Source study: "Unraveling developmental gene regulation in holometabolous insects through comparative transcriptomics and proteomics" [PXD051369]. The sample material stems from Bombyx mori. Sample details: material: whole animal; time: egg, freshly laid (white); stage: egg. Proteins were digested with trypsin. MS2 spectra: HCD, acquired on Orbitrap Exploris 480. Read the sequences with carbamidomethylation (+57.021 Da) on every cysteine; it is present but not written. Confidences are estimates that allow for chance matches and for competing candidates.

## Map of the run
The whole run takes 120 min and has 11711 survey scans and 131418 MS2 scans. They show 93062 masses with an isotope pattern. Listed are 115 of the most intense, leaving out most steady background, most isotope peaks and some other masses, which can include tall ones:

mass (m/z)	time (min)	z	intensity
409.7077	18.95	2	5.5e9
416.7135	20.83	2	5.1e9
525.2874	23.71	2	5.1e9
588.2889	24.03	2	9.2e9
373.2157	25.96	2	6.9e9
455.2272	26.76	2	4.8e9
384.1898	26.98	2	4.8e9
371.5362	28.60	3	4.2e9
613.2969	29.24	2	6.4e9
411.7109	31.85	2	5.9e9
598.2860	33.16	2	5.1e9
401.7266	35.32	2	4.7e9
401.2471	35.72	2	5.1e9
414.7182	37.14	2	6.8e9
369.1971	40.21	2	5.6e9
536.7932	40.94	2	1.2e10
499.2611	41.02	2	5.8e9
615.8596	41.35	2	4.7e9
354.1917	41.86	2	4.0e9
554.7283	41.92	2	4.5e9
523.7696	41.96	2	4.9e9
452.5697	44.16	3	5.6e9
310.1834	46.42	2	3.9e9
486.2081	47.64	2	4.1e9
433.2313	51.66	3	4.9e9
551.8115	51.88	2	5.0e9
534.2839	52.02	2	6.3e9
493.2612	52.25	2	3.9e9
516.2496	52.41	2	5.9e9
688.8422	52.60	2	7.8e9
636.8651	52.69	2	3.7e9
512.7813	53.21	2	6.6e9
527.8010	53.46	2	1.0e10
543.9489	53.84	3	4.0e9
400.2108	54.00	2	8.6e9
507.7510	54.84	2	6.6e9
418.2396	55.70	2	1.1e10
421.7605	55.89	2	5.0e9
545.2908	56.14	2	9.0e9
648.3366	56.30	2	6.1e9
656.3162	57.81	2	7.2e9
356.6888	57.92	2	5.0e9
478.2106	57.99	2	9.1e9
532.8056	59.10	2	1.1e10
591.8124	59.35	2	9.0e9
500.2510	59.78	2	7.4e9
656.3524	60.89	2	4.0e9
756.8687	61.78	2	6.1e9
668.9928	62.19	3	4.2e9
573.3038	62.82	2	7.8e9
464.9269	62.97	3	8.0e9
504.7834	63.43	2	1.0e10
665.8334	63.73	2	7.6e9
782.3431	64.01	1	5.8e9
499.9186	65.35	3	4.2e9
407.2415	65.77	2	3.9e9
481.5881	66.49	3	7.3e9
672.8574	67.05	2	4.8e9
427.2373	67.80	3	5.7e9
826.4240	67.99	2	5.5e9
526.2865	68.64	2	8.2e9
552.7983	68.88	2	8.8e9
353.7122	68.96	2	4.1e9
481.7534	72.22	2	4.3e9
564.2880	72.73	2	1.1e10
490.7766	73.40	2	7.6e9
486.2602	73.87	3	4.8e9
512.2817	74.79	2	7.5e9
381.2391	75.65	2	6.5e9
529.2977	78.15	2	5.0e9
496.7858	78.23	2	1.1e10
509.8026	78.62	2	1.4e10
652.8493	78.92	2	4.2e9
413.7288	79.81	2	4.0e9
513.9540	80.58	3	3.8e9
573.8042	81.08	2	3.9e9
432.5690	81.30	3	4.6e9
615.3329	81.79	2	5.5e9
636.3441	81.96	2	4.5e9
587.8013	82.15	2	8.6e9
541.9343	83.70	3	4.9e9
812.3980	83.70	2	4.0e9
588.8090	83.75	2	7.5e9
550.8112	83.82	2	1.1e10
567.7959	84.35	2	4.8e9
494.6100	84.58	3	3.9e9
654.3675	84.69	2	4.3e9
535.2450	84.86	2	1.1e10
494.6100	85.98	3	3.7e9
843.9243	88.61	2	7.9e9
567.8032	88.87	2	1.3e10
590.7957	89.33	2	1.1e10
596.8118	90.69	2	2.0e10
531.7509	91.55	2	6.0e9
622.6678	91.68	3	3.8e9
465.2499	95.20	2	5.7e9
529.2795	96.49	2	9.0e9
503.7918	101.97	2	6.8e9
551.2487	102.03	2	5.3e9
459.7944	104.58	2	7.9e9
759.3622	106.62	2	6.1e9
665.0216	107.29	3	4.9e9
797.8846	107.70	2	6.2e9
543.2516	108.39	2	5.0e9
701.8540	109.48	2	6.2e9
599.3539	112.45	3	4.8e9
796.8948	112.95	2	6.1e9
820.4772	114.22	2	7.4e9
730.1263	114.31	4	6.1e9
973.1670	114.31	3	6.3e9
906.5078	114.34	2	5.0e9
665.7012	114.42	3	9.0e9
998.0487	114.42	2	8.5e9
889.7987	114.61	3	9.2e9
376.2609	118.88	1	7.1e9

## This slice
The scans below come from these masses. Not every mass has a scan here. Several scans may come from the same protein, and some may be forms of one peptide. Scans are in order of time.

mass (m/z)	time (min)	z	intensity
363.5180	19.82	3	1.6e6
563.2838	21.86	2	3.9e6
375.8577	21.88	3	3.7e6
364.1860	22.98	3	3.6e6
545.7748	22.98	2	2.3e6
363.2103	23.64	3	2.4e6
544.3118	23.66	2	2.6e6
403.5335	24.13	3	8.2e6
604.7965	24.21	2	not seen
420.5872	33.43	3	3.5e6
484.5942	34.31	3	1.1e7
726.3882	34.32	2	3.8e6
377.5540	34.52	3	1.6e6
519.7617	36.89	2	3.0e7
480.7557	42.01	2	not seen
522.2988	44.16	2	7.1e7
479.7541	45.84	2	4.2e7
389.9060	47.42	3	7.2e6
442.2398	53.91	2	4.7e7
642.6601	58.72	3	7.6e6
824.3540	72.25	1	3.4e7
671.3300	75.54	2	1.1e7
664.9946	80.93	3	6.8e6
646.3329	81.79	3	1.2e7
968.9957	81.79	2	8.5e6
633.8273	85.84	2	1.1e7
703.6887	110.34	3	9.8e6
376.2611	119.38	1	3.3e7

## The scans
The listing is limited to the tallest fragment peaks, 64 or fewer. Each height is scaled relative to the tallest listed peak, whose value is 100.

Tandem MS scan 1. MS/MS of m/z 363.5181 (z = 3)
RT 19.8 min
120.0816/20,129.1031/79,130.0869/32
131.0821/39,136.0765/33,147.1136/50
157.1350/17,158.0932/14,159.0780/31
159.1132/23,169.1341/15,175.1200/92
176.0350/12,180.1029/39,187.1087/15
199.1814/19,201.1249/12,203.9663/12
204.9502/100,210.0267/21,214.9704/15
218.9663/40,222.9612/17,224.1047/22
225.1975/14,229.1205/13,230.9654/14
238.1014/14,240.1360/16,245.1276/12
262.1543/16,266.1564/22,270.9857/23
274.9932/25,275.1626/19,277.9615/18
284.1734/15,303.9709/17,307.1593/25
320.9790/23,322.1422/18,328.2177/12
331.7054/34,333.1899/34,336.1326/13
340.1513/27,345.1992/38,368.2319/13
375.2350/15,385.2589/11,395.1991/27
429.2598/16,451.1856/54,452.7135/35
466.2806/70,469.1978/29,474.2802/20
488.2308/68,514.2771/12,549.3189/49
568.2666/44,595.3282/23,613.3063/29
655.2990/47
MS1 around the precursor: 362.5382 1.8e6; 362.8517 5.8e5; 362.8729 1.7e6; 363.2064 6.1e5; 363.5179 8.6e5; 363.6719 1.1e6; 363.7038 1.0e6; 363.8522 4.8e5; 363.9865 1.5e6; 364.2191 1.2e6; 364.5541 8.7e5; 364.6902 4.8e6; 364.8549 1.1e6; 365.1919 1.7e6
Proposed sequence: LADEEARER
Est. probability: 98%
Next best: -
Ions assigned:
175.1200: y1
266.1564: y4²⁺
395.1991: y6²⁺
452.7135: y7²⁺
488.2308: y8²⁺
158.0932: y1-NH3
514.2771: y4-NH3
157.1350: a2

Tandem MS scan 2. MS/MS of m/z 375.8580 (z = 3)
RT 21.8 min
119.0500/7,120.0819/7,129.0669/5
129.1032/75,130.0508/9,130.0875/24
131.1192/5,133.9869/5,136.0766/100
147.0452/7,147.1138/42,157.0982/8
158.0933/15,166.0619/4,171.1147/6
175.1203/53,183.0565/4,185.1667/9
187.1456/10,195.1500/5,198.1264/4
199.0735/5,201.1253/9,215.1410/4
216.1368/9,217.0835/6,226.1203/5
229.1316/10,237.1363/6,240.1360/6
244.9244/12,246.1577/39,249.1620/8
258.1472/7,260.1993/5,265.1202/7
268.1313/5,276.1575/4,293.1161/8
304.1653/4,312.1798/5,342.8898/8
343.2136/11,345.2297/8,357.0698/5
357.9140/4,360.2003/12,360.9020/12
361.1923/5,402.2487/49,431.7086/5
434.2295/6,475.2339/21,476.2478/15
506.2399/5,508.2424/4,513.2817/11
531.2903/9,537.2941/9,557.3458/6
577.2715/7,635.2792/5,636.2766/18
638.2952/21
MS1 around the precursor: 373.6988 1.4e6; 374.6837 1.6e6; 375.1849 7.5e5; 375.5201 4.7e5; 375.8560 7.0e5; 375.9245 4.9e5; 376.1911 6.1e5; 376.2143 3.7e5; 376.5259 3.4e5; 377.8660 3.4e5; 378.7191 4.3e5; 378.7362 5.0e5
Proposed sequence: SKYESEGVAR
Est. probability: 99%
Next best: -
Ions assigned:
175.1203: y1
246.1577: y2
345.2297: y3
402.2487: y4
531.2903: y5
216.1368: b2
508.2424: b4
158.0933: y1-NH3
229.1316: y2-NH3
513.2817: y5-H2O
198.1264: b2-H2O
361.1923: b3-H2O
577.2715: b5-H2O
431.7086: b8-H2O²⁺
136.0766: imm Y

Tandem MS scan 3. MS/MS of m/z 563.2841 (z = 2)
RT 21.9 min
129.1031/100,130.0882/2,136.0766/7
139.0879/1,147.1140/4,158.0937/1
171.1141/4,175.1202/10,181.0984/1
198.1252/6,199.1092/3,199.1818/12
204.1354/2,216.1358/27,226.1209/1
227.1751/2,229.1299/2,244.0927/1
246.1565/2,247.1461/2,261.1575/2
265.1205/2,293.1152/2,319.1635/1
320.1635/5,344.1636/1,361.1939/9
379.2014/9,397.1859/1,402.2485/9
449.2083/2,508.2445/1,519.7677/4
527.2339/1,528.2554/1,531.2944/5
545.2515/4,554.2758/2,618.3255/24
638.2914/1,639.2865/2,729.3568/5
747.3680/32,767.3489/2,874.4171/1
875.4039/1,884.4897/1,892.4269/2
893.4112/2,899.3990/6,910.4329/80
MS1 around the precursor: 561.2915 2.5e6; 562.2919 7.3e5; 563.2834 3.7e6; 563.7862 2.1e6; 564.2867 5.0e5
The same neutral mass as scan 2, at another charge and at about the same time. Shared peaks include that scan's b2, b4, y1, y2, y4 and y5.
Proposed sequence: SKYESEGVAR
Est. probability: 99%
Next best: -
Ions assigned:
175.1202: y1
246.1565: y2
402.2485: y4
531.2944: y5
618.3255: y6
747.3680: y7
910.4329: y8
519.7677: y9²⁺
216.1358: b2
379.2014: b3
508.2445: b4
158.0937: y1-NH3
229.1299: y2-NH3
729.3568: y7-H2O
892.4269: y8-H2O
893.4112: y8-NH3
198.1252: b2-H2O
199.1092: b2-NH3
361.1939: b3-H2O
554.2758: prec-H2O²⁺
171.1141: int(VA)
265.1205: int(YE-CO)
293.1152: int(YE)
136.0766: imm Y

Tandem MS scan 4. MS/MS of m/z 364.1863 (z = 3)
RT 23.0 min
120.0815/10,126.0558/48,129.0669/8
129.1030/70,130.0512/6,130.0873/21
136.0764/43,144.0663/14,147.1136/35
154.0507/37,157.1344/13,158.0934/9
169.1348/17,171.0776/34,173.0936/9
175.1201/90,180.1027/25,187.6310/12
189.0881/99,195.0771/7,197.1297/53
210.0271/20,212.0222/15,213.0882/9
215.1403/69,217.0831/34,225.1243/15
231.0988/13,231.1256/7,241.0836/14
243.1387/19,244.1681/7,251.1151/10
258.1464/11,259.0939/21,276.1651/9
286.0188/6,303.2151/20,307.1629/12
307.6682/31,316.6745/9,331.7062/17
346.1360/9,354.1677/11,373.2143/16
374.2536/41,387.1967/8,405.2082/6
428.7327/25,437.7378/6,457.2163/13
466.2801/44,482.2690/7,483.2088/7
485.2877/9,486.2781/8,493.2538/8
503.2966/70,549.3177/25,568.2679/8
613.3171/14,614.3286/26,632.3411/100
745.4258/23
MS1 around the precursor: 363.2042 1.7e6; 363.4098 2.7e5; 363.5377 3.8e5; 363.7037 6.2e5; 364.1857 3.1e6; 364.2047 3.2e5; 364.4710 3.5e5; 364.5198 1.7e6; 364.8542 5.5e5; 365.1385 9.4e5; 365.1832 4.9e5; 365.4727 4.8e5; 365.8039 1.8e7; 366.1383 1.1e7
Proposed sequence: SEELEEAKR
Est. probability: 99%
Next best: -
Ions assigned:
175.1201: y1
303.2151: y2
374.2536: y3
187.6310: y3²⁺
503.2966: y4
632.3411: y5
316.6745: y5²⁺
745.4258: y6
373.2143: y6²⁺
437.7378: y7²⁺
217.0831: b2
158.0934: y1-NH3
485.2877: y4-H2O
614.3286: y5-H2O
307.6682: y5-H2O²⁺
428.7327: y7-H2O²⁺
493.2538: y8-H2O²⁺
189.0881: a2
231.0988: int(EE-CO)
241.0836: int(EE-H2O)
259.0939: int(EE)

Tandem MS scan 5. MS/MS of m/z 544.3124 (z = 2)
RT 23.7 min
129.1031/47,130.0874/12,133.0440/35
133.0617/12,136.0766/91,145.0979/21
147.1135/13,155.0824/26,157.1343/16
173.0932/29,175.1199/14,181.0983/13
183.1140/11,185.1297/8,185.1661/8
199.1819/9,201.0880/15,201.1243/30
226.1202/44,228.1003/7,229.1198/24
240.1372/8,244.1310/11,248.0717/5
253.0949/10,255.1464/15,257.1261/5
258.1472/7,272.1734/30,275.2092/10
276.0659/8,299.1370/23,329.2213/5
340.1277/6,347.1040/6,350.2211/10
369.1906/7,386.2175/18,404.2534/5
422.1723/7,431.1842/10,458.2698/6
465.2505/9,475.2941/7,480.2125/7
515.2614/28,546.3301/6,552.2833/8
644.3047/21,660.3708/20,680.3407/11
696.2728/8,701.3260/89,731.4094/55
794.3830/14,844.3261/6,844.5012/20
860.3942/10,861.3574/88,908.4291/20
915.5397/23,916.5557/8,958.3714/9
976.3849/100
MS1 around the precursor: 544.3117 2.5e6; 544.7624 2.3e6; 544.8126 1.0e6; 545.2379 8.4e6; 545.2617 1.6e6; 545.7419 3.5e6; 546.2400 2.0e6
Proposed sequence: ATAIANAAEKK
Est. probability: 99%
Next best: -
Ions assigned:
147.1135: y1
275.2092: y2
404.2534: y3
475.2941: y4
546.3301: y5
660.3708: y6
731.4094: y7
844.5012: y8
915.5397: y9
458.2698: y9²⁺
173.0932: b2
244.1310: b3
129.1031: y1-H2O
130.0874: y1-NH3
155.0824: b2-H2O
226.1202: b3-H2O
145.0979: a2
257.1261: int(ANA)
Further peaks fit a co-eluting peptide: IDCGEENPR, charge 2, m/z 545.24; its peaks: y1 175.1199, b2 229.1198, y2 272.1734, y3 386.2175, y4 515.2614, y5 644.3047, y6 701.3260, y7 861.3574, y8 976.3849

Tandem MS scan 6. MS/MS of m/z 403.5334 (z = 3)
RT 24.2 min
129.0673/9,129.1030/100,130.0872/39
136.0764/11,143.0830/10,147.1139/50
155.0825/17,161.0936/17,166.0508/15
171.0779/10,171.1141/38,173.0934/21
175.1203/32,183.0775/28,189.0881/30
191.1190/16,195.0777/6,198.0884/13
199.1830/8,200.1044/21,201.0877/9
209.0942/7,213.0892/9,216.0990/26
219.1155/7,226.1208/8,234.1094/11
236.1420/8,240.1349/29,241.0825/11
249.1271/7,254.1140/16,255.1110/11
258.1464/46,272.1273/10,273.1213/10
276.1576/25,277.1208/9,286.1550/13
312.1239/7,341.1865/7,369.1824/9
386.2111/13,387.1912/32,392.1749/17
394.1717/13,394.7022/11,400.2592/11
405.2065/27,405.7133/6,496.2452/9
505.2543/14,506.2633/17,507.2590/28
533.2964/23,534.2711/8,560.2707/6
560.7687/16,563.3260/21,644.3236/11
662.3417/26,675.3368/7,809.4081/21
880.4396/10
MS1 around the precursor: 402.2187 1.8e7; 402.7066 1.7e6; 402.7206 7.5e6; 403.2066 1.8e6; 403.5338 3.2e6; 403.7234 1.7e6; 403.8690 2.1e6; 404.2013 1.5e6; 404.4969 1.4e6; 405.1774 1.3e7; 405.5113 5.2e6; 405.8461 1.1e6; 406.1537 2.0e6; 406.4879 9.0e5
Proposed sequence: AQEAFEKEEK
Est. probability: 99%
Next best: -
Ions assigned:
147.1139: y1
276.1576: y2
533.2964: y4
662.3417: y5
809.4081: y6
405.2065: y6²⁺
880.4396: y7
505.2543: y8²⁺
200.1044: b2
129.1030: y1-H2O
130.0872: y1-NH3
258.1464: y2-H2O
387.1912: y3-H2O
644.3236: y5-H2O
496.2452: y8-H2O²⁺
560.2707: y9-H2O²⁺
560.7687: y9-NH3²⁺
183.0775: b2-NH3
312.1239: b3-NH3

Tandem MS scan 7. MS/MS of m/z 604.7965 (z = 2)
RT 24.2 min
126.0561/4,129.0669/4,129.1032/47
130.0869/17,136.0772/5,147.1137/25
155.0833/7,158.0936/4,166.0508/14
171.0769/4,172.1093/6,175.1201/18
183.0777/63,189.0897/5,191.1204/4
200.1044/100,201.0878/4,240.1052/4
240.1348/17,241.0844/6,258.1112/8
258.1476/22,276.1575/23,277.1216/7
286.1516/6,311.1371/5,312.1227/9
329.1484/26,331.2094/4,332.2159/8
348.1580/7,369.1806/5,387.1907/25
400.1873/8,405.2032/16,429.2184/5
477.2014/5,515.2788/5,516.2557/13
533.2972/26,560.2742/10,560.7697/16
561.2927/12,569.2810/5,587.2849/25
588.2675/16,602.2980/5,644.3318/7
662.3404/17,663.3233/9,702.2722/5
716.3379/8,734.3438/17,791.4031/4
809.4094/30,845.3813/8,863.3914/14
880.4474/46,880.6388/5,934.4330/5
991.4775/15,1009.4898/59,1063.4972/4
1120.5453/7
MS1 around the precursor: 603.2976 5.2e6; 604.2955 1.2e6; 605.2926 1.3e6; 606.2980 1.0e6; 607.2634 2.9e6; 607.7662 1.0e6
The same neutral mass as scan 6, in a different charge state and at about the same time. The peaks in common include scan 6's b2, y1, y2, y4, y5, y6 and y7.
Proposed sequence: AQEAFEKEEK
Est. probability: 99%
Next best: -
Ions assigned:
147.1137: y1
276.1575: y2
405.2032: y3
533.2972: y4
662.3404: y5
809.4094: y6
880.4474: y7
1009.4898: y8
569.2810: y9²⁺
200.1044: b2
329.1484: b3
400.1873: b4
129.1032: y1-H2O
130.0869: y1-NH3
258.1476: y2-H2O
387.1907: y3-H2O
644.3318: y5-H2O
791.4031: y6-H2O
991.4775: y8-H2O
560.2742: y9-H2O²⁺
560.7697: y9-NH3²⁺
183.0777: b2-NH3
311.1371: b3-H2O
312.1227: b3-NH3
172.1093: a2
201.0878: int(EA)
258.1112: int(QE)
277.1216: int(FE)
348.1580: int(EAF)
477.2014: int(EAFE)

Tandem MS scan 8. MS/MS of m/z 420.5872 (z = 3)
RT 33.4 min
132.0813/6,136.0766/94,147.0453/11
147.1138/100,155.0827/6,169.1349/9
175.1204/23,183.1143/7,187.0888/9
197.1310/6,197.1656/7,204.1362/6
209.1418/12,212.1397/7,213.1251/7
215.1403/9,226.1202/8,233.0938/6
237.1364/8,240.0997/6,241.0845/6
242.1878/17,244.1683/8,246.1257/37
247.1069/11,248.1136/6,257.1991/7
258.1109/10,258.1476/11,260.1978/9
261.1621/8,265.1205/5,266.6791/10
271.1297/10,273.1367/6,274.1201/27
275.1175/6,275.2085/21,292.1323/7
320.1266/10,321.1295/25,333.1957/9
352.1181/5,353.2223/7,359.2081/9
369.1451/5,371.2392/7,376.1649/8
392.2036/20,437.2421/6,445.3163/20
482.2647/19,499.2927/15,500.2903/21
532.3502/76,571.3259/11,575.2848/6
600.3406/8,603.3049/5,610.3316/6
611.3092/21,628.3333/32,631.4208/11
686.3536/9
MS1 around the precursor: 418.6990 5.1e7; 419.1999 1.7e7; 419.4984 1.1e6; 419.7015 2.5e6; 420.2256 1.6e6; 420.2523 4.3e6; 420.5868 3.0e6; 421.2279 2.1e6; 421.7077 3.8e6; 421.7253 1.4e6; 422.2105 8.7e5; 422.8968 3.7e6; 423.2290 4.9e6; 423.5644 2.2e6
Proposed sequence: KLEQEVSGLKK as its M+1 isotope
Est. probability: 99%
Next best: -
Ions assigned:
147.1138: y1
275.2085: y2
445.3163: y4
532.3502: y5
266.6791: y5²⁺
631.4208: y6
242.1878: b2
499.2927: b4
628.3333: b5
257.1991: y2-H2O
353.2223: b3-H2O
482.2647: b4-NH3
610.3316: b5-H2O
611.3092: b5-NH3
600.3406: a5
258.1476: int(SGL)

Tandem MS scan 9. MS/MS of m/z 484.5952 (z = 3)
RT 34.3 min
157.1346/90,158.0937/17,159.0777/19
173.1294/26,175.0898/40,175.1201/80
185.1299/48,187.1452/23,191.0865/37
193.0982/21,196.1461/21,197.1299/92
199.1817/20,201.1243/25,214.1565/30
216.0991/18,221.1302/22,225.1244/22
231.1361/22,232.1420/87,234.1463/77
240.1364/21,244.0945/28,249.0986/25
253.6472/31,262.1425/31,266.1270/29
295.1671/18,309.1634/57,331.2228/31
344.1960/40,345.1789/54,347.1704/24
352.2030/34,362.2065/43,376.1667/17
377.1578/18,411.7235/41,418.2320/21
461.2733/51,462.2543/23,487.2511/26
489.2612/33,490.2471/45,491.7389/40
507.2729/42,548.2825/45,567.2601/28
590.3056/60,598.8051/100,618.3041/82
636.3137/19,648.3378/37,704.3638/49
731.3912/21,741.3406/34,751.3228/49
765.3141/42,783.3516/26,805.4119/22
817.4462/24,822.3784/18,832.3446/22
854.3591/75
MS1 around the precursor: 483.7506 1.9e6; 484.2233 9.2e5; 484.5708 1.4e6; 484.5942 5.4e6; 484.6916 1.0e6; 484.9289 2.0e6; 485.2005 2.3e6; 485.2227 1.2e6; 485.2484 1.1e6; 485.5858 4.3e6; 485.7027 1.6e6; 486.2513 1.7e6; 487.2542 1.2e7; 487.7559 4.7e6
Proposed sequence: QLQHQLNEVQSK
Est. probability: 99%
Next best: -
Ions assigned:
234.1463: y2
362.2065: y3
461.2733: y4
231.1361: y4²⁺
704.3638: y6
817.4462: y7
507.2729: b4
344.1960: y3-H2O
345.1789: y3-NH3
225.1244: b2-NH3
352.2030: b3-H2O
489.2612: b4-H2O
490.2471: b4-NH3
618.3041: b5-NH3
309.1634: b5-H2O²⁺
731.3912: b6-NH3
487.2511: b8-H2O²⁺
214.1565: a2

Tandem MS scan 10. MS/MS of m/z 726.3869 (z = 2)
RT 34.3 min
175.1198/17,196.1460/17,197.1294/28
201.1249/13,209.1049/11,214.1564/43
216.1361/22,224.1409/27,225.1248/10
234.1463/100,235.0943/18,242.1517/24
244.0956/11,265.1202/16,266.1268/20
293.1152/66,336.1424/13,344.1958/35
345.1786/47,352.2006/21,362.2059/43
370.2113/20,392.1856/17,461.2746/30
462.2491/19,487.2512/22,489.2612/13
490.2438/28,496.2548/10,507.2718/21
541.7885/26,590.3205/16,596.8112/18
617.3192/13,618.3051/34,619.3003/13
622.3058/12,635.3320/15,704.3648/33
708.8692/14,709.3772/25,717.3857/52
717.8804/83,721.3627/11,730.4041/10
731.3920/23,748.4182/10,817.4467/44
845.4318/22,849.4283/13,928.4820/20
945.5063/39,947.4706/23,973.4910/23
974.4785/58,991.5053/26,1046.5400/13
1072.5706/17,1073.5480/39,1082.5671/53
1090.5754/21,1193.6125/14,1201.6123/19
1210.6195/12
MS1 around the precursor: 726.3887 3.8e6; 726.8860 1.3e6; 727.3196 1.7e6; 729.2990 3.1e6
Same neutral mass as scan 9, in a different charge state and at about the same time. The peaks in common include scan 9's b4, y2, y3, y4, y6 and y7.
Proposed sequence: QLQHQLNEVQSK
Est. probability: 99%
Next best: -
Ions assigned:
234.1463: y2
362.2059: y3
461.2746: y4
590.3205: y5
704.3648: y6
817.4467: y7
945.5063: y8
1082.5671: y9
541.7885: y9²⁺
1210.6195: y10
242.1517: b2
370.2113: b3
507.2718: b4
635.3320: b5
748.4182: b6
991.5053: b8
496.2548: b8²⁺
1090.5754: b9
216.1361: y2-H2O
344.1958: y3-H2O
345.1786: y3-NH3
928.4820: y8-NH3
596.8112: y10-H2O²⁺
224.1409: b2-H2O
225.1248: b2-NH3
352.2006: b3-H2O
489.2612: b4-H2O
490.2438: b4-NH3
617.3192: b5-H2O
618.3051: b5-NH3
730.4041: b6-H2O
731.3920: b6-NH3
845.4318: b7-NH3
973.4910: b8-H2O
974.4785: b8-NH3
487.2512: b8-H2O²⁺
1072.5706: b9-H2O
1073.5480: b9-NH3
1201.6123: b10-NH3
214.1564: a2
717.3857: prec-H2O²⁺
717.8804: prec-NH3²⁺
244.0956: int(NE)
266.1268: int(QH)

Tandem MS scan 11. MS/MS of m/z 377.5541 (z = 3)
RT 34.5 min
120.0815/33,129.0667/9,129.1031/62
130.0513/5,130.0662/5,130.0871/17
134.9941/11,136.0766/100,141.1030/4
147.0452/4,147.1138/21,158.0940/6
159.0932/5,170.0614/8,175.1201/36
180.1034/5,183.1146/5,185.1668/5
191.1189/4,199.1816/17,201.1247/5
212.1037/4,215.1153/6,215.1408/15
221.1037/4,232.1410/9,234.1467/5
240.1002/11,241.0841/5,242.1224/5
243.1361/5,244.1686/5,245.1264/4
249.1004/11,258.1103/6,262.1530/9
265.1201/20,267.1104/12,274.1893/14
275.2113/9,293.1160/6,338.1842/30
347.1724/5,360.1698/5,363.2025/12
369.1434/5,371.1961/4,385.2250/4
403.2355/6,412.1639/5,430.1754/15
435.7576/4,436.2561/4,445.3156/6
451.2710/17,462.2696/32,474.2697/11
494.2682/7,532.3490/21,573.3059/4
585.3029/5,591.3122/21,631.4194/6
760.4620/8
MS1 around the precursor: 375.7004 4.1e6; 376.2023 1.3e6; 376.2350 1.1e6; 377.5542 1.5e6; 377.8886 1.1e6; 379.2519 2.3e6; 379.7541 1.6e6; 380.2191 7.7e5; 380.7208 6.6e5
Proposed sequence: LEQEVSGLKK
Est. probability: 99%
Next best: -
Ions assigned:
147.1138: y1
275.2113: y2
445.3156: y4
532.3490: y5
631.4194: y6
760.4620: y7
243.1361: b2
371.1961: b3
129.1031: y1-H2O
130.0871: y1-NH3
435.7576: y8-H2O²⁺
436.2561: y8-NH3²⁺
215.1408: a2

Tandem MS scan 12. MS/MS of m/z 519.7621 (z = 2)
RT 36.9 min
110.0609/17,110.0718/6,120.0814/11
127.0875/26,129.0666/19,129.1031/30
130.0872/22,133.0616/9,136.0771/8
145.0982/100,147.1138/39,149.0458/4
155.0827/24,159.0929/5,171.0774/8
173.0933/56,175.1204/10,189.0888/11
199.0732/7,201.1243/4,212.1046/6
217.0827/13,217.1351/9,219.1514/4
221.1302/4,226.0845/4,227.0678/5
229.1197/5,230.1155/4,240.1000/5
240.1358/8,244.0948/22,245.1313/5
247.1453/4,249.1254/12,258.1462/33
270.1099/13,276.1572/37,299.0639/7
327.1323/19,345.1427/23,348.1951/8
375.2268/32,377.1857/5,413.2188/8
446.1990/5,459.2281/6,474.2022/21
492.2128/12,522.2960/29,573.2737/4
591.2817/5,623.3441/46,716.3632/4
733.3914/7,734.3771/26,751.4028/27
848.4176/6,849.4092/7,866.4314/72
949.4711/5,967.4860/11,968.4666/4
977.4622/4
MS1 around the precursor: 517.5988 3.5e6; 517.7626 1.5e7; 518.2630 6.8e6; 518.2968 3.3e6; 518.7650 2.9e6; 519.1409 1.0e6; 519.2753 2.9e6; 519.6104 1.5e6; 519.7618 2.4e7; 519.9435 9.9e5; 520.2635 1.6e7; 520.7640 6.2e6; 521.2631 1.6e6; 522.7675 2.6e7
Proposed sequence: ATDQTFVEK
Est. probability: 99%
Next best: -
Ions assigned:
147.1138: y1
276.1572: y2
375.2268: y3
522.2960: y4
623.3441: y5
751.4028: y6
866.4314: y7
967.4860: y8
173.0933: b2
129.1031: y1-H2O
130.0872: y1-NH3
258.1462: y2-H2O
733.3914: y6-H2O
734.3771: y6-NH3
848.4176: y7-H2O
849.4092: y7-NH3
949.4711: y8-H2O
155.0827: b2-H2O
270.1099: b3-H2O
145.0982: a2
189.0888: int(TD-CO)
199.0732: int(TD-H2O)
201.1243: int(VE-CO)
212.1046: int(QT-H2O)
217.0827: int(TD)
219.1514: int(FV-CO)
221.1302: int(TF-CO)
229.1197: int(VE)
230.1155: int(QT)
244.0948: int(DQ)
247.1453: int(FV)
249.1254: int(TF)
327.1323: int(TDQ-H2O)
345.1427: int(TDQ)
348.1951: int(TFV)
377.1857: int(QTF)
492.2128: int(DQTF)
120.0814: imm F

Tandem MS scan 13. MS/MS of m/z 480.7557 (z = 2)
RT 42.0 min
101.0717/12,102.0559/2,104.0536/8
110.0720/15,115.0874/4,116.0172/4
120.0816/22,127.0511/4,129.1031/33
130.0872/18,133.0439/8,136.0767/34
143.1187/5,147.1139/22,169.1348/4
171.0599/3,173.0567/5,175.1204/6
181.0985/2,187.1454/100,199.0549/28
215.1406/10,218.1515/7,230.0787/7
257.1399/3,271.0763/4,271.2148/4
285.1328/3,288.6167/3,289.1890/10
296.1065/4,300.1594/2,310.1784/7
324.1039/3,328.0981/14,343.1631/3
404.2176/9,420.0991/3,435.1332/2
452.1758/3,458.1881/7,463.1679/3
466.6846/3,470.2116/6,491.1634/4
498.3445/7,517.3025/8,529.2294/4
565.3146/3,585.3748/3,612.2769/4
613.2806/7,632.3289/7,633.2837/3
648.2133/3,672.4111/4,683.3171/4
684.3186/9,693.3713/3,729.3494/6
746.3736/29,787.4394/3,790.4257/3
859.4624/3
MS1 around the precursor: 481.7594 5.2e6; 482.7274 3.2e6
Proposed sequence: TLNDLDAAK
Est. probability: 99%
Next best: -
Ions assigned:
147.1139: y1
218.1515: y2
289.1890: y3
404.2176: y4
517.3025: y5
632.3289: y6
746.3736: y7
859.4624: y8
215.1406: b2
129.1031: y1-H2O
130.0872: y1-NH3
729.3494: y7-NH3
187.1454: a2
300.1594: int(LDA)
343.1631: int(LND)
458.1881: int(NDLD)

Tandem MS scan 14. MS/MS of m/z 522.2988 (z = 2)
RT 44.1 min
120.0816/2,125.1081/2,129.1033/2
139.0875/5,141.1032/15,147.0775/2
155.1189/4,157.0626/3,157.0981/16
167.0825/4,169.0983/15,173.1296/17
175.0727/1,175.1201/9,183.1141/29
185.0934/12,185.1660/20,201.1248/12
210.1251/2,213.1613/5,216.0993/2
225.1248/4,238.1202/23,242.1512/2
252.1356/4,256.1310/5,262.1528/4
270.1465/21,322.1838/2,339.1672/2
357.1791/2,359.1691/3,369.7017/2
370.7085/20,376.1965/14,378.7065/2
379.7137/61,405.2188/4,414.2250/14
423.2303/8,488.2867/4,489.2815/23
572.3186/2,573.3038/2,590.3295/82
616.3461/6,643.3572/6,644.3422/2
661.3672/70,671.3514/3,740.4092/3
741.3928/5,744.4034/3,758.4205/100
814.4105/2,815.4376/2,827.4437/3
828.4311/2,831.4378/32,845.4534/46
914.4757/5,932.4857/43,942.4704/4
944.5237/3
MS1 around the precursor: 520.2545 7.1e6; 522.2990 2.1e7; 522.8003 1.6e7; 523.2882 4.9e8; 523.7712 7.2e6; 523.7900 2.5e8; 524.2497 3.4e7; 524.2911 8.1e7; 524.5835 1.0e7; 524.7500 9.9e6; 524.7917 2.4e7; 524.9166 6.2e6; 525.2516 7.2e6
Proposed sequence: VISQQALER
Est. probability: 90%
Next best: -
Ions assigned:
175.1201: y1
488.2867: y4
616.3461: y5
744.4034: y6
831.4378: y7
944.5237: y8
213.1613: b2
814.4105: y7-NH3
185.1660: a2
Further peaks fit a co-eluting peptide: LSSPATLNSR, charge 2, m/z 523.29; its peaks: b2 201.1248, y2 262.1528, y3 376.1965, y4 489.2815, y5 590.3295, y6 661.3672, y7 758.4205, y8 845.4534, y9 932.4857

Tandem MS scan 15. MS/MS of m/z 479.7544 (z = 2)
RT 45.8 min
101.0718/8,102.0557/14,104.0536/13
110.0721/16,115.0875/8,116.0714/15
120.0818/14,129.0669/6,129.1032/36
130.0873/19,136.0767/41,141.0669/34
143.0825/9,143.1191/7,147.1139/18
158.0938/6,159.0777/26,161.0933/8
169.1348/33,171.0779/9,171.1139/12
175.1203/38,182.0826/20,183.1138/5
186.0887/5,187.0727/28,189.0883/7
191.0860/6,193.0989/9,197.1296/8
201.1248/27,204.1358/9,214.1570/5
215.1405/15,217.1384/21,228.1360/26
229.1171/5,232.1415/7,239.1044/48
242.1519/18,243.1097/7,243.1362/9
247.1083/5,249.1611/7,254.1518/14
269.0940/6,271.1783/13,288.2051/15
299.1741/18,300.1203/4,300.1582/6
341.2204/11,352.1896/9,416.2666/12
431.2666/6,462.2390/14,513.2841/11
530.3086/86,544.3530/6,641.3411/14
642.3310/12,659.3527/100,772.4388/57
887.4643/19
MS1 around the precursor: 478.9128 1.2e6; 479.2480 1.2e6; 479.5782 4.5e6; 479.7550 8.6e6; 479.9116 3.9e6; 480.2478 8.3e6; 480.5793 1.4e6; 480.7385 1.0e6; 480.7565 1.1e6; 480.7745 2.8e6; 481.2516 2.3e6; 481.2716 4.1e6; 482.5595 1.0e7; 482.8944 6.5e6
Proposed sequence: ADLENQLR
Est. probability: 99%
Next best: -
Ions assigned:
175.1203: y1
288.2051: y2
416.2666: y3
530.3086: y4
659.3527: y5
772.4388: y6
887.4643: y7
187.0727: b2
300.1582: b3
158.0938: y1-NH3
271.1783: y2-NH3
513.2841: y4-NH3
641.3411: y5-H2O
642.3310: y5-NH3
159.0777: a2
101.0718: imm Q
102.0557: imm E

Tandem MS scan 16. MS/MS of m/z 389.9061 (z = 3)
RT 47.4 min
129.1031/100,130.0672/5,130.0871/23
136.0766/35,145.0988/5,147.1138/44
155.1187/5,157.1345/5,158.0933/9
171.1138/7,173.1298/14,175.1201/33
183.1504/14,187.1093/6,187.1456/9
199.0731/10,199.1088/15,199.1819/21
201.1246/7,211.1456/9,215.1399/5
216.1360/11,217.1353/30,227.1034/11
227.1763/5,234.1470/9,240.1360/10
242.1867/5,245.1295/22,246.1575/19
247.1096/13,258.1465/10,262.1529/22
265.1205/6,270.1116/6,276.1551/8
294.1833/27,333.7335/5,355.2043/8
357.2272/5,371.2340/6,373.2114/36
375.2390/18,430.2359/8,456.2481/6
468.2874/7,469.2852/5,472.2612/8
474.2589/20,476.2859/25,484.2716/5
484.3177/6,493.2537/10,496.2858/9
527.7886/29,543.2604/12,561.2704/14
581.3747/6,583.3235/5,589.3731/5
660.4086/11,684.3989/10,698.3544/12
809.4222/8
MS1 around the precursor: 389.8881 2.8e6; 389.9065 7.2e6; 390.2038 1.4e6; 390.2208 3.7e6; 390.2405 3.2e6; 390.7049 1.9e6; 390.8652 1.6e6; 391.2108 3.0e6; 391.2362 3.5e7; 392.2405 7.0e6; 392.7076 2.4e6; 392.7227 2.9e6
Proposed sequence: LIKEPITPEK
Est. probability: 99%
Next best: -
Ions assigned:
147.1138: y1
276.1551: y2
373.2114: y3
187.1093: y3²⁺
474.2589: y4
684.3989: y6
227.1763: b2
484.3177: b4
581.3747: b5
129.1031: y1-H2O
130.0871: y1-NH3
258.1465: y2-H2O
130.0672: y2-NH3²⁺
355.2043: y3-H2O
456.2481: y4-H2O
234.1470: b4-NH3²⁺
199.1819: a2
371.2340: int(IKE)
468.2874: int(IKEP)

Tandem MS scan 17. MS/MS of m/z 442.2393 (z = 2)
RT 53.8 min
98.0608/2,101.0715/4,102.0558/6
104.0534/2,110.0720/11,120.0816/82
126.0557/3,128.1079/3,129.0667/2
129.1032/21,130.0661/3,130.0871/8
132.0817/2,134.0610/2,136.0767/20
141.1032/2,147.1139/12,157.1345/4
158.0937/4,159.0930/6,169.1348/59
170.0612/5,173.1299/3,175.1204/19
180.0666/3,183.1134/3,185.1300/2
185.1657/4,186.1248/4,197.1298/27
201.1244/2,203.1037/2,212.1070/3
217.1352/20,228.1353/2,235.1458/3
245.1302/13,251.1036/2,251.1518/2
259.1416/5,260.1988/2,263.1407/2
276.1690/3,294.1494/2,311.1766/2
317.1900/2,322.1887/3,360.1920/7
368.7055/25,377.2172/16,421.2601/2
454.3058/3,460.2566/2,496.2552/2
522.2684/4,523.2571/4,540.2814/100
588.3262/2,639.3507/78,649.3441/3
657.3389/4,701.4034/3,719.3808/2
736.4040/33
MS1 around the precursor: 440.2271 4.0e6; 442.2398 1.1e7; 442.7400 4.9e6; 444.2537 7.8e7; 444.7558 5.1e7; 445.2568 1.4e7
Proposed sequence: FPVYTTR
Est. probability: 99%
Next best: -
Ions assigned:
175.1204: y1
276.1690: y2
377.2172: y3
540.2814: y4
639.3507: y5
736.4040: y6
368.7055: y6²⁺
245.1302: b2
158.0937: y1-NH3
259.1416: y2-NH3
360.1920: y3-NH3
522.2684: y4-H2O
523.2571: y4-NH3
311.1766: y5-H2O²⁺
719.3808: y6-NH3
217.1352: a2
169.1348: int(PV-CO)
197.1298: int(PV)
203.1037: int(TT)
235.1458: int(VY-CO)
263.1407: int(VY)
120.0816: imm F
136.0767: imm Y

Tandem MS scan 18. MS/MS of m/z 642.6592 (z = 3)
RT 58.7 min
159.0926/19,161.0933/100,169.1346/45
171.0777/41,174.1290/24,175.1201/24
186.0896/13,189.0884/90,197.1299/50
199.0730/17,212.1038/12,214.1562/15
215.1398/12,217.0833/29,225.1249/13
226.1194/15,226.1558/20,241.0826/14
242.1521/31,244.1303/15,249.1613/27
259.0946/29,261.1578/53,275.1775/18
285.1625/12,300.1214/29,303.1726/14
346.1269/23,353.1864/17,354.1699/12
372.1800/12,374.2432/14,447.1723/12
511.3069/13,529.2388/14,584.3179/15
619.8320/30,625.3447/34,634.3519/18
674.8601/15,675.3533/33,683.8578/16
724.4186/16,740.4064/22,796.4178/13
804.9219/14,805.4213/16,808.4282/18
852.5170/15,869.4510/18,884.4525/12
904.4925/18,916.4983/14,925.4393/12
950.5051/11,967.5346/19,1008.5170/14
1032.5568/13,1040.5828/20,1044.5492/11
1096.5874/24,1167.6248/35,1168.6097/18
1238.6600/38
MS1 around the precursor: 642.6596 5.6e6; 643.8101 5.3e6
Proposed sequence: TSEELQAAEDKVNHLNK
Est. probability: 99%
Next best: -
Ions assigned:
261.1578: y2
374.2432: y3
511.3069: y4
625.3447: y5
724.4186: y6
852.5170: y7
967.5346: y8
1096.5874: y9
1167.6248: y10
584.3179: y10²⁺
1238.6600: y11
619.8320: y11²⁺
683.8578: y12²⁺
740.4064: y13²⁺
804.9219: y14²⁺
869.4510: y15²⁺
189.0884: b2
447.1723: b4
244.1303: y2-NH3
950.5051: y8-NH3
674.8601: y12-H2O²⁺
675.3533: y12-NH3²⁺
796.4178: y14-NH3²⁺
171.0777: b2-H2O
300.1214: b3-H2O
161.0933: a2
199.0730: int(SE-H2O)
214.1562: int(LQ-CO)
217.0833: int(SE)
241.0826: int(EE-H2O)
242.1521: int(LQ)
259.0946: int(EE)
346.1269: int(SEE)
354.1699: int(EEL-H2O)
372.1800: int(EEL)
805.4213: y14²⁺ M+1

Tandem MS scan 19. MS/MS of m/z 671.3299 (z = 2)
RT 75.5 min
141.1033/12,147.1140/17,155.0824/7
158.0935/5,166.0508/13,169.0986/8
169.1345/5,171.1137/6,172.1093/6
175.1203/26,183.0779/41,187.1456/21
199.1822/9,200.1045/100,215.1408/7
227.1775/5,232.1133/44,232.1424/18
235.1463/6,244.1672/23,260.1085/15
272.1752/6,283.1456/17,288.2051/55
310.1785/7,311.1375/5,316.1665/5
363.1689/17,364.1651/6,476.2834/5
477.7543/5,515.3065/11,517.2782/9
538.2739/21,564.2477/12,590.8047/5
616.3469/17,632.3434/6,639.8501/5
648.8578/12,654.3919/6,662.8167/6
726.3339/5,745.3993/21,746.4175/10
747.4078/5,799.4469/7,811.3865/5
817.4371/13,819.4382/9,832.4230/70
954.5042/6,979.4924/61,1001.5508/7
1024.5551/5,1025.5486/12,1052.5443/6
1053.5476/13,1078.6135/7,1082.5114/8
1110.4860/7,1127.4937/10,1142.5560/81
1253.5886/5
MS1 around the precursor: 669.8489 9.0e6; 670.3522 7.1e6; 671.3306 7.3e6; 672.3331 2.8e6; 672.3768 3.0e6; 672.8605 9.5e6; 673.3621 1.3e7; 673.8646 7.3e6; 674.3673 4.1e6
Proposed sequence: AQYFSEVNDLR
Est. probability: 99%
Next best: -
Ions assigned:
175.1203: y1
288.2051: y2
517.2782: y4
616.3469: y5
832.4230: y7
979.4924: y8
1142.5560: y9
200.1045: b2
363.1689: b3
158.0935: y1-NH3
1253.5886: y10-NH3
183.0779: b2-NH3
172.1093: a2
662.8167: prec-NH3²⁺

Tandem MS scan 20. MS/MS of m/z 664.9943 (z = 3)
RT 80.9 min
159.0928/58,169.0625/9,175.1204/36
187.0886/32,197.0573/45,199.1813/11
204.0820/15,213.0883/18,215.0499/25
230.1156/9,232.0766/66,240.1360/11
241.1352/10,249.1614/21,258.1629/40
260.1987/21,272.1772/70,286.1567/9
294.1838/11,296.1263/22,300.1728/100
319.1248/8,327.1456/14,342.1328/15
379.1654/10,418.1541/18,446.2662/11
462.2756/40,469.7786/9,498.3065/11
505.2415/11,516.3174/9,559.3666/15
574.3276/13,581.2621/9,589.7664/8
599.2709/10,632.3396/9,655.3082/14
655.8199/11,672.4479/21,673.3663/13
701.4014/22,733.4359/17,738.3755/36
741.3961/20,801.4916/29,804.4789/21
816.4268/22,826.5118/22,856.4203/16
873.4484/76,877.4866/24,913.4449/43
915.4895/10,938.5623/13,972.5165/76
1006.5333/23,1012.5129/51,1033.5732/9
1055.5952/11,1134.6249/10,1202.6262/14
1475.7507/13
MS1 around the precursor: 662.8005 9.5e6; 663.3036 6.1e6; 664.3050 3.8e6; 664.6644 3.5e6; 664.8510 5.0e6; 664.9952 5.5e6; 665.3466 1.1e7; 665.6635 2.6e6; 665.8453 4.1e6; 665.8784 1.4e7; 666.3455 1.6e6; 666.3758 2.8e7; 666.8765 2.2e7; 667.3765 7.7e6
Proposed sequence: ACWVPDEKEGFVQGEIK as its M+1 isotope
Est. probability: 99%
Next best: -
Ions assigned:
260.1987: y2
446.2662: y4
574.3276: y5
877.4866: y8
1006.5333: y9
1134.6249: y10
632.3396: y11²⁺
1475.7507: y13
738.3755: y13²⁺
232.0766: b2
418.1541: b3
204.0820: a2
342.1328: int(PDE)
599.2709: int(PDEKE)
159.0928: imm W

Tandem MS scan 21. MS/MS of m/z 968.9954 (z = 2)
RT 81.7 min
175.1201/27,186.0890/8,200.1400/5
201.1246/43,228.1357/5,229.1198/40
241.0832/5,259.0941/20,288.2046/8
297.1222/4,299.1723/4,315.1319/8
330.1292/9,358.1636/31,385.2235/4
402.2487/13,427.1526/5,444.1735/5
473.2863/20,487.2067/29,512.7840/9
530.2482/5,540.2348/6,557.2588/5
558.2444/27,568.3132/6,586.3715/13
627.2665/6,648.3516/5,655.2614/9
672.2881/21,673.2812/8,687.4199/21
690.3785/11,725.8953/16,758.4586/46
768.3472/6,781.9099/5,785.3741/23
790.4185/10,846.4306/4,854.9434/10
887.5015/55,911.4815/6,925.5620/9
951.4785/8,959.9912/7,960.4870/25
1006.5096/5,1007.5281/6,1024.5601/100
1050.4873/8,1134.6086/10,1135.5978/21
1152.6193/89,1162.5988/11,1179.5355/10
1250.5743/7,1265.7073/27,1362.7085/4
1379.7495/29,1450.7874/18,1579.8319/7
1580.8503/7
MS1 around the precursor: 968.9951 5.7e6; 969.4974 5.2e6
Proposed sequence: DLEEANIQHEATLANLR
Est. probability: 99%
Next best: -
Ions assigned:
175.1201: y1
288.2046: y2
402.2487: y3
473.2863: y4
586.3715: y5
687.4199: y6
758.4586: y7
887.5015: y8
1024.5601: y9
512.7840: y9²⁺
1152.6193: y10
1265.7073: y11
1379.7495: y12
690.3785: y12²⁺
1450.7874: y13
725.8953: y13²⁺
1579.8319: y14
790.4185: y14²⁺
854.9434: y15²⁺
911.4815: y16²⁺
229.1198: b2
358.1636: b3
487.2067: b4
558.2444: b5
672.2881: b6
785.3741: b7
1050.4873: b9
1179.5355: b10
1250.5743: b11
385.2235: y3-NH3
1007.5281: y9-NH3
1134.6086: y10-H2O
1135.5978: y10-NH3
781.9099: y14-NH3²⁺
846.4306: y15-NH3²⁺
540.2348: b5-H2O
655.2614: b6-NH3
768.3472: b7-NH3
201.1246: a2
530.2482: a5
959.9912: prec-H2O²⁺
960.4870: prec-NH3²⁺
186.0890: int(AN)
200.1400: int(NI-CO)
228.1357: int(NI)
241.0832: int(EE-H2O)
259.0941: int(EE)
297.1222: int(EAN-H2O)
299.1723: int(ANI)
315.1319: int(EAN)
330.1292: int(EEA)
444.1735: int(EEAN)

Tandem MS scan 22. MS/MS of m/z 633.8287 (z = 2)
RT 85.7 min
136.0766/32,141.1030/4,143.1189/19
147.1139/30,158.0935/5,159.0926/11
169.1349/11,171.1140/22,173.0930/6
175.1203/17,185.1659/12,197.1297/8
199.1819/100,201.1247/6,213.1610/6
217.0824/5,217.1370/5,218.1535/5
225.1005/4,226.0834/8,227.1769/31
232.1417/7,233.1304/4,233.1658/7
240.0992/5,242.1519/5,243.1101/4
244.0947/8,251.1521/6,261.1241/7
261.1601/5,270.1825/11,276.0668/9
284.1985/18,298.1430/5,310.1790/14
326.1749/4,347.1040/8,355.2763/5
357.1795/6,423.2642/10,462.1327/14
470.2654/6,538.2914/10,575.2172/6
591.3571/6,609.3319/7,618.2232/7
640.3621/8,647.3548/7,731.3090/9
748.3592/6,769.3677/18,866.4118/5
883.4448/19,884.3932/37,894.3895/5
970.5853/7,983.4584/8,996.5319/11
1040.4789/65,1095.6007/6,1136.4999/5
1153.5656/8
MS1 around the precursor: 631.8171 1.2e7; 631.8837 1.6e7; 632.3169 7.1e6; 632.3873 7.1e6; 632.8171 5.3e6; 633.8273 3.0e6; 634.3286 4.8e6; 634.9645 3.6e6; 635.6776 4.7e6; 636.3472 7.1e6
Proposed sequence: LLGVDCADLYK
Est. probability: 99%
Next best: -
Ions assigned:
147.1139: y1
310.1790: y2
423.2642: y3
538.2914: y4
609.3319: y5
769.3677: y6
884.3932: y7
983.4584: y8
1040.4789: y9
1153.5656: y10
227.1769: b2
284.1985: b3
199.1819: a2
143.1189: int(LG-CO)
171.1140: int(LG)
270.1825: int(LGV)
276.0668: int(DC)
347.1040: int(DCA)
462.1327: int(DCAD)
136.0766: imm Y

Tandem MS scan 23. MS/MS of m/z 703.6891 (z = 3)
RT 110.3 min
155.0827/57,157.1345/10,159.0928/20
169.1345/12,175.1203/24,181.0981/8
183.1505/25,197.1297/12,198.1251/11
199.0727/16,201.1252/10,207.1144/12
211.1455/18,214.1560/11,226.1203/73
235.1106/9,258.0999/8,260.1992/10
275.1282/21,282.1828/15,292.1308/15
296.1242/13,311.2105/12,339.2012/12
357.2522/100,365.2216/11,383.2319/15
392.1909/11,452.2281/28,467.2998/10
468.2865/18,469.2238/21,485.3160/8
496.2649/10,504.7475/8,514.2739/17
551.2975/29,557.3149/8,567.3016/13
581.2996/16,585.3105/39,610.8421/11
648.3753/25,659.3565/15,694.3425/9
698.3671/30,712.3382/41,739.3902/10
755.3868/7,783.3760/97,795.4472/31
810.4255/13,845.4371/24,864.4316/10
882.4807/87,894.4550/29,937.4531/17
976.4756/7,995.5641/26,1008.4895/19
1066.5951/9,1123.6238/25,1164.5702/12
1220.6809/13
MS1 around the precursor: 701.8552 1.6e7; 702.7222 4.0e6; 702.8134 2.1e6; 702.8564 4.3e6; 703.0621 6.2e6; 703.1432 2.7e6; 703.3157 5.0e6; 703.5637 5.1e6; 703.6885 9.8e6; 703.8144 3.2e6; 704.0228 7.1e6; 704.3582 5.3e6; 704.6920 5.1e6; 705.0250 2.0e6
Proposed sequence: GDVIEIAGTMSGGGRSTMRGR as its M+1 isotope
Est. probability: 10%
Next best: QLQHQLN[Deamidated]EVQSKADEANR (confidence 10%); QLQHQLNEVQSKADEANR as its M+1 isotope (confidence 10%); QLQHQLNEVQSKADEAN[Deamidated]R (confidence 5%)
Ions assigned (best match):
175.1203: y1
698.3671: b7
755.3868: b8
845.4371: y7-H2O
452.2281: y8-NH3²⁺

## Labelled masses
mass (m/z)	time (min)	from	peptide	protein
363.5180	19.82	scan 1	LADEEARER	Myosin heavy chain, muscle (A0A8R2QY90)
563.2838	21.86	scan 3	SKYESEGVAR	Myosin heavy chain, muscle (A0A8R2QY90)
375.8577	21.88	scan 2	SKYESEGVAR	Myosin heavy chain, muscle (A0A8R2QY90)
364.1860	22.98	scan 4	SEELEEAKR	Myosin heavy chain, muscle (A0A8R2QY90)
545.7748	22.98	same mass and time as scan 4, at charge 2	SEELEEAKR	Myosin heavy chain, muscle (A0A8R2QY90)
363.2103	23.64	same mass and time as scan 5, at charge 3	ATAIANAAEKK	Myosin heavy chain, muscle (A0A8R2QY90)
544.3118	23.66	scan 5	ATAIANAAEKK	Myosin heavy chain, muscle (A0A8R2QY90)
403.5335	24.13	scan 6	AQEAFEKEEK	Myosin heavy chain, muscle (A0A8R2QY90)
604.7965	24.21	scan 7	AQEAFEKEEK	Myosin heavy chain, muscle (A0A8R2QY90)
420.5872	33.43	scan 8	KLEQEVSGLKK as its M+1 isotope	Myosin heavy chain, muscle (A0A8R2QY90)
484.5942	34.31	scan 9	QLQHQLNEVQSK	Myosin heavy chain, muscle (A0A8R2QY90)
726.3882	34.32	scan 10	QLQHQLNEVQSK	Myosin heavy chain, muscle (A0A8R2QY90)
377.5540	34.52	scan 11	LEQEVSGLKK	Myosin heavy chain, muscle (A0A8R2QY90)
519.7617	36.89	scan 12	ATDQTFVEK	Myosin heavy chain, muscle (A0A8R2QY90)
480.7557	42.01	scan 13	TLNDLDAAK	Myosin heavy chain, muscle (A0A8R2QY90)
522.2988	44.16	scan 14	VISQQALER	Myosin heavy chain, muscle (A0A8R2QY90)
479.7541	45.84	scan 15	ADLENQLR	Myosin heavy chain, muscle (A0A8R2QY90)
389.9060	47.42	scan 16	LIKEPITPEK	Myosin heavy chain, muscle (A0A8R2QY90)
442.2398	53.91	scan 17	FPVYTTR	Myosin heavy chain, muscle (A0A8R2QY90)
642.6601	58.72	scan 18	TSEELQAAEDKVNHLNK	Myosin heavy chain, muscle (A0A8R2QY90)
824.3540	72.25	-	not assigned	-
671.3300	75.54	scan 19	AQYFSEVNDLR	Myosin heavy chain, muscle (A0A8R2QY90)
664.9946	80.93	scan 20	ACWVPDEKEGFVQGEIK as its M+1 isotope	Myosin heavy chain, muscle (A0A8R2QY90)
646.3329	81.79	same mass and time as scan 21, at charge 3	DLEEANIQHEATLANLR	Myosin heavy chain, muscle (A0A8R2QY90)
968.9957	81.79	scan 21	DLEEANIQHEATLANLR	Myosin heavy chain, muscle (A0A8R2QY90)
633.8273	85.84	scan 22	LLGVDCADLYK	Myosin heavy chain, muscle (A0A8R2QY90)
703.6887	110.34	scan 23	GDVIEIAGTMSGGGRSTMRGR as its M+1 isotope (only a guess)	-
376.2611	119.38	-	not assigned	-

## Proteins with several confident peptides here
- Scans 1, 2, 3, 4, 5, 6, 7, 8, 9, 10, 11, 12, 13, 14, 15, 16, 17, 18, 19, 20, 21 and 22: 19 peptides of Myosin heavy chain, muscle (A0A8R2QY90). These scans cover residues 38-54, 133-139, 273-281, 387-397, 543-551, 736-745, 864-873, 918-925, 947-957, 1011-1027, 1182-1198, 1227-1237, 1256-1267, 1274-1282, 1323-1331, 1378-1396 and 1440-1450 of its 1967 residues.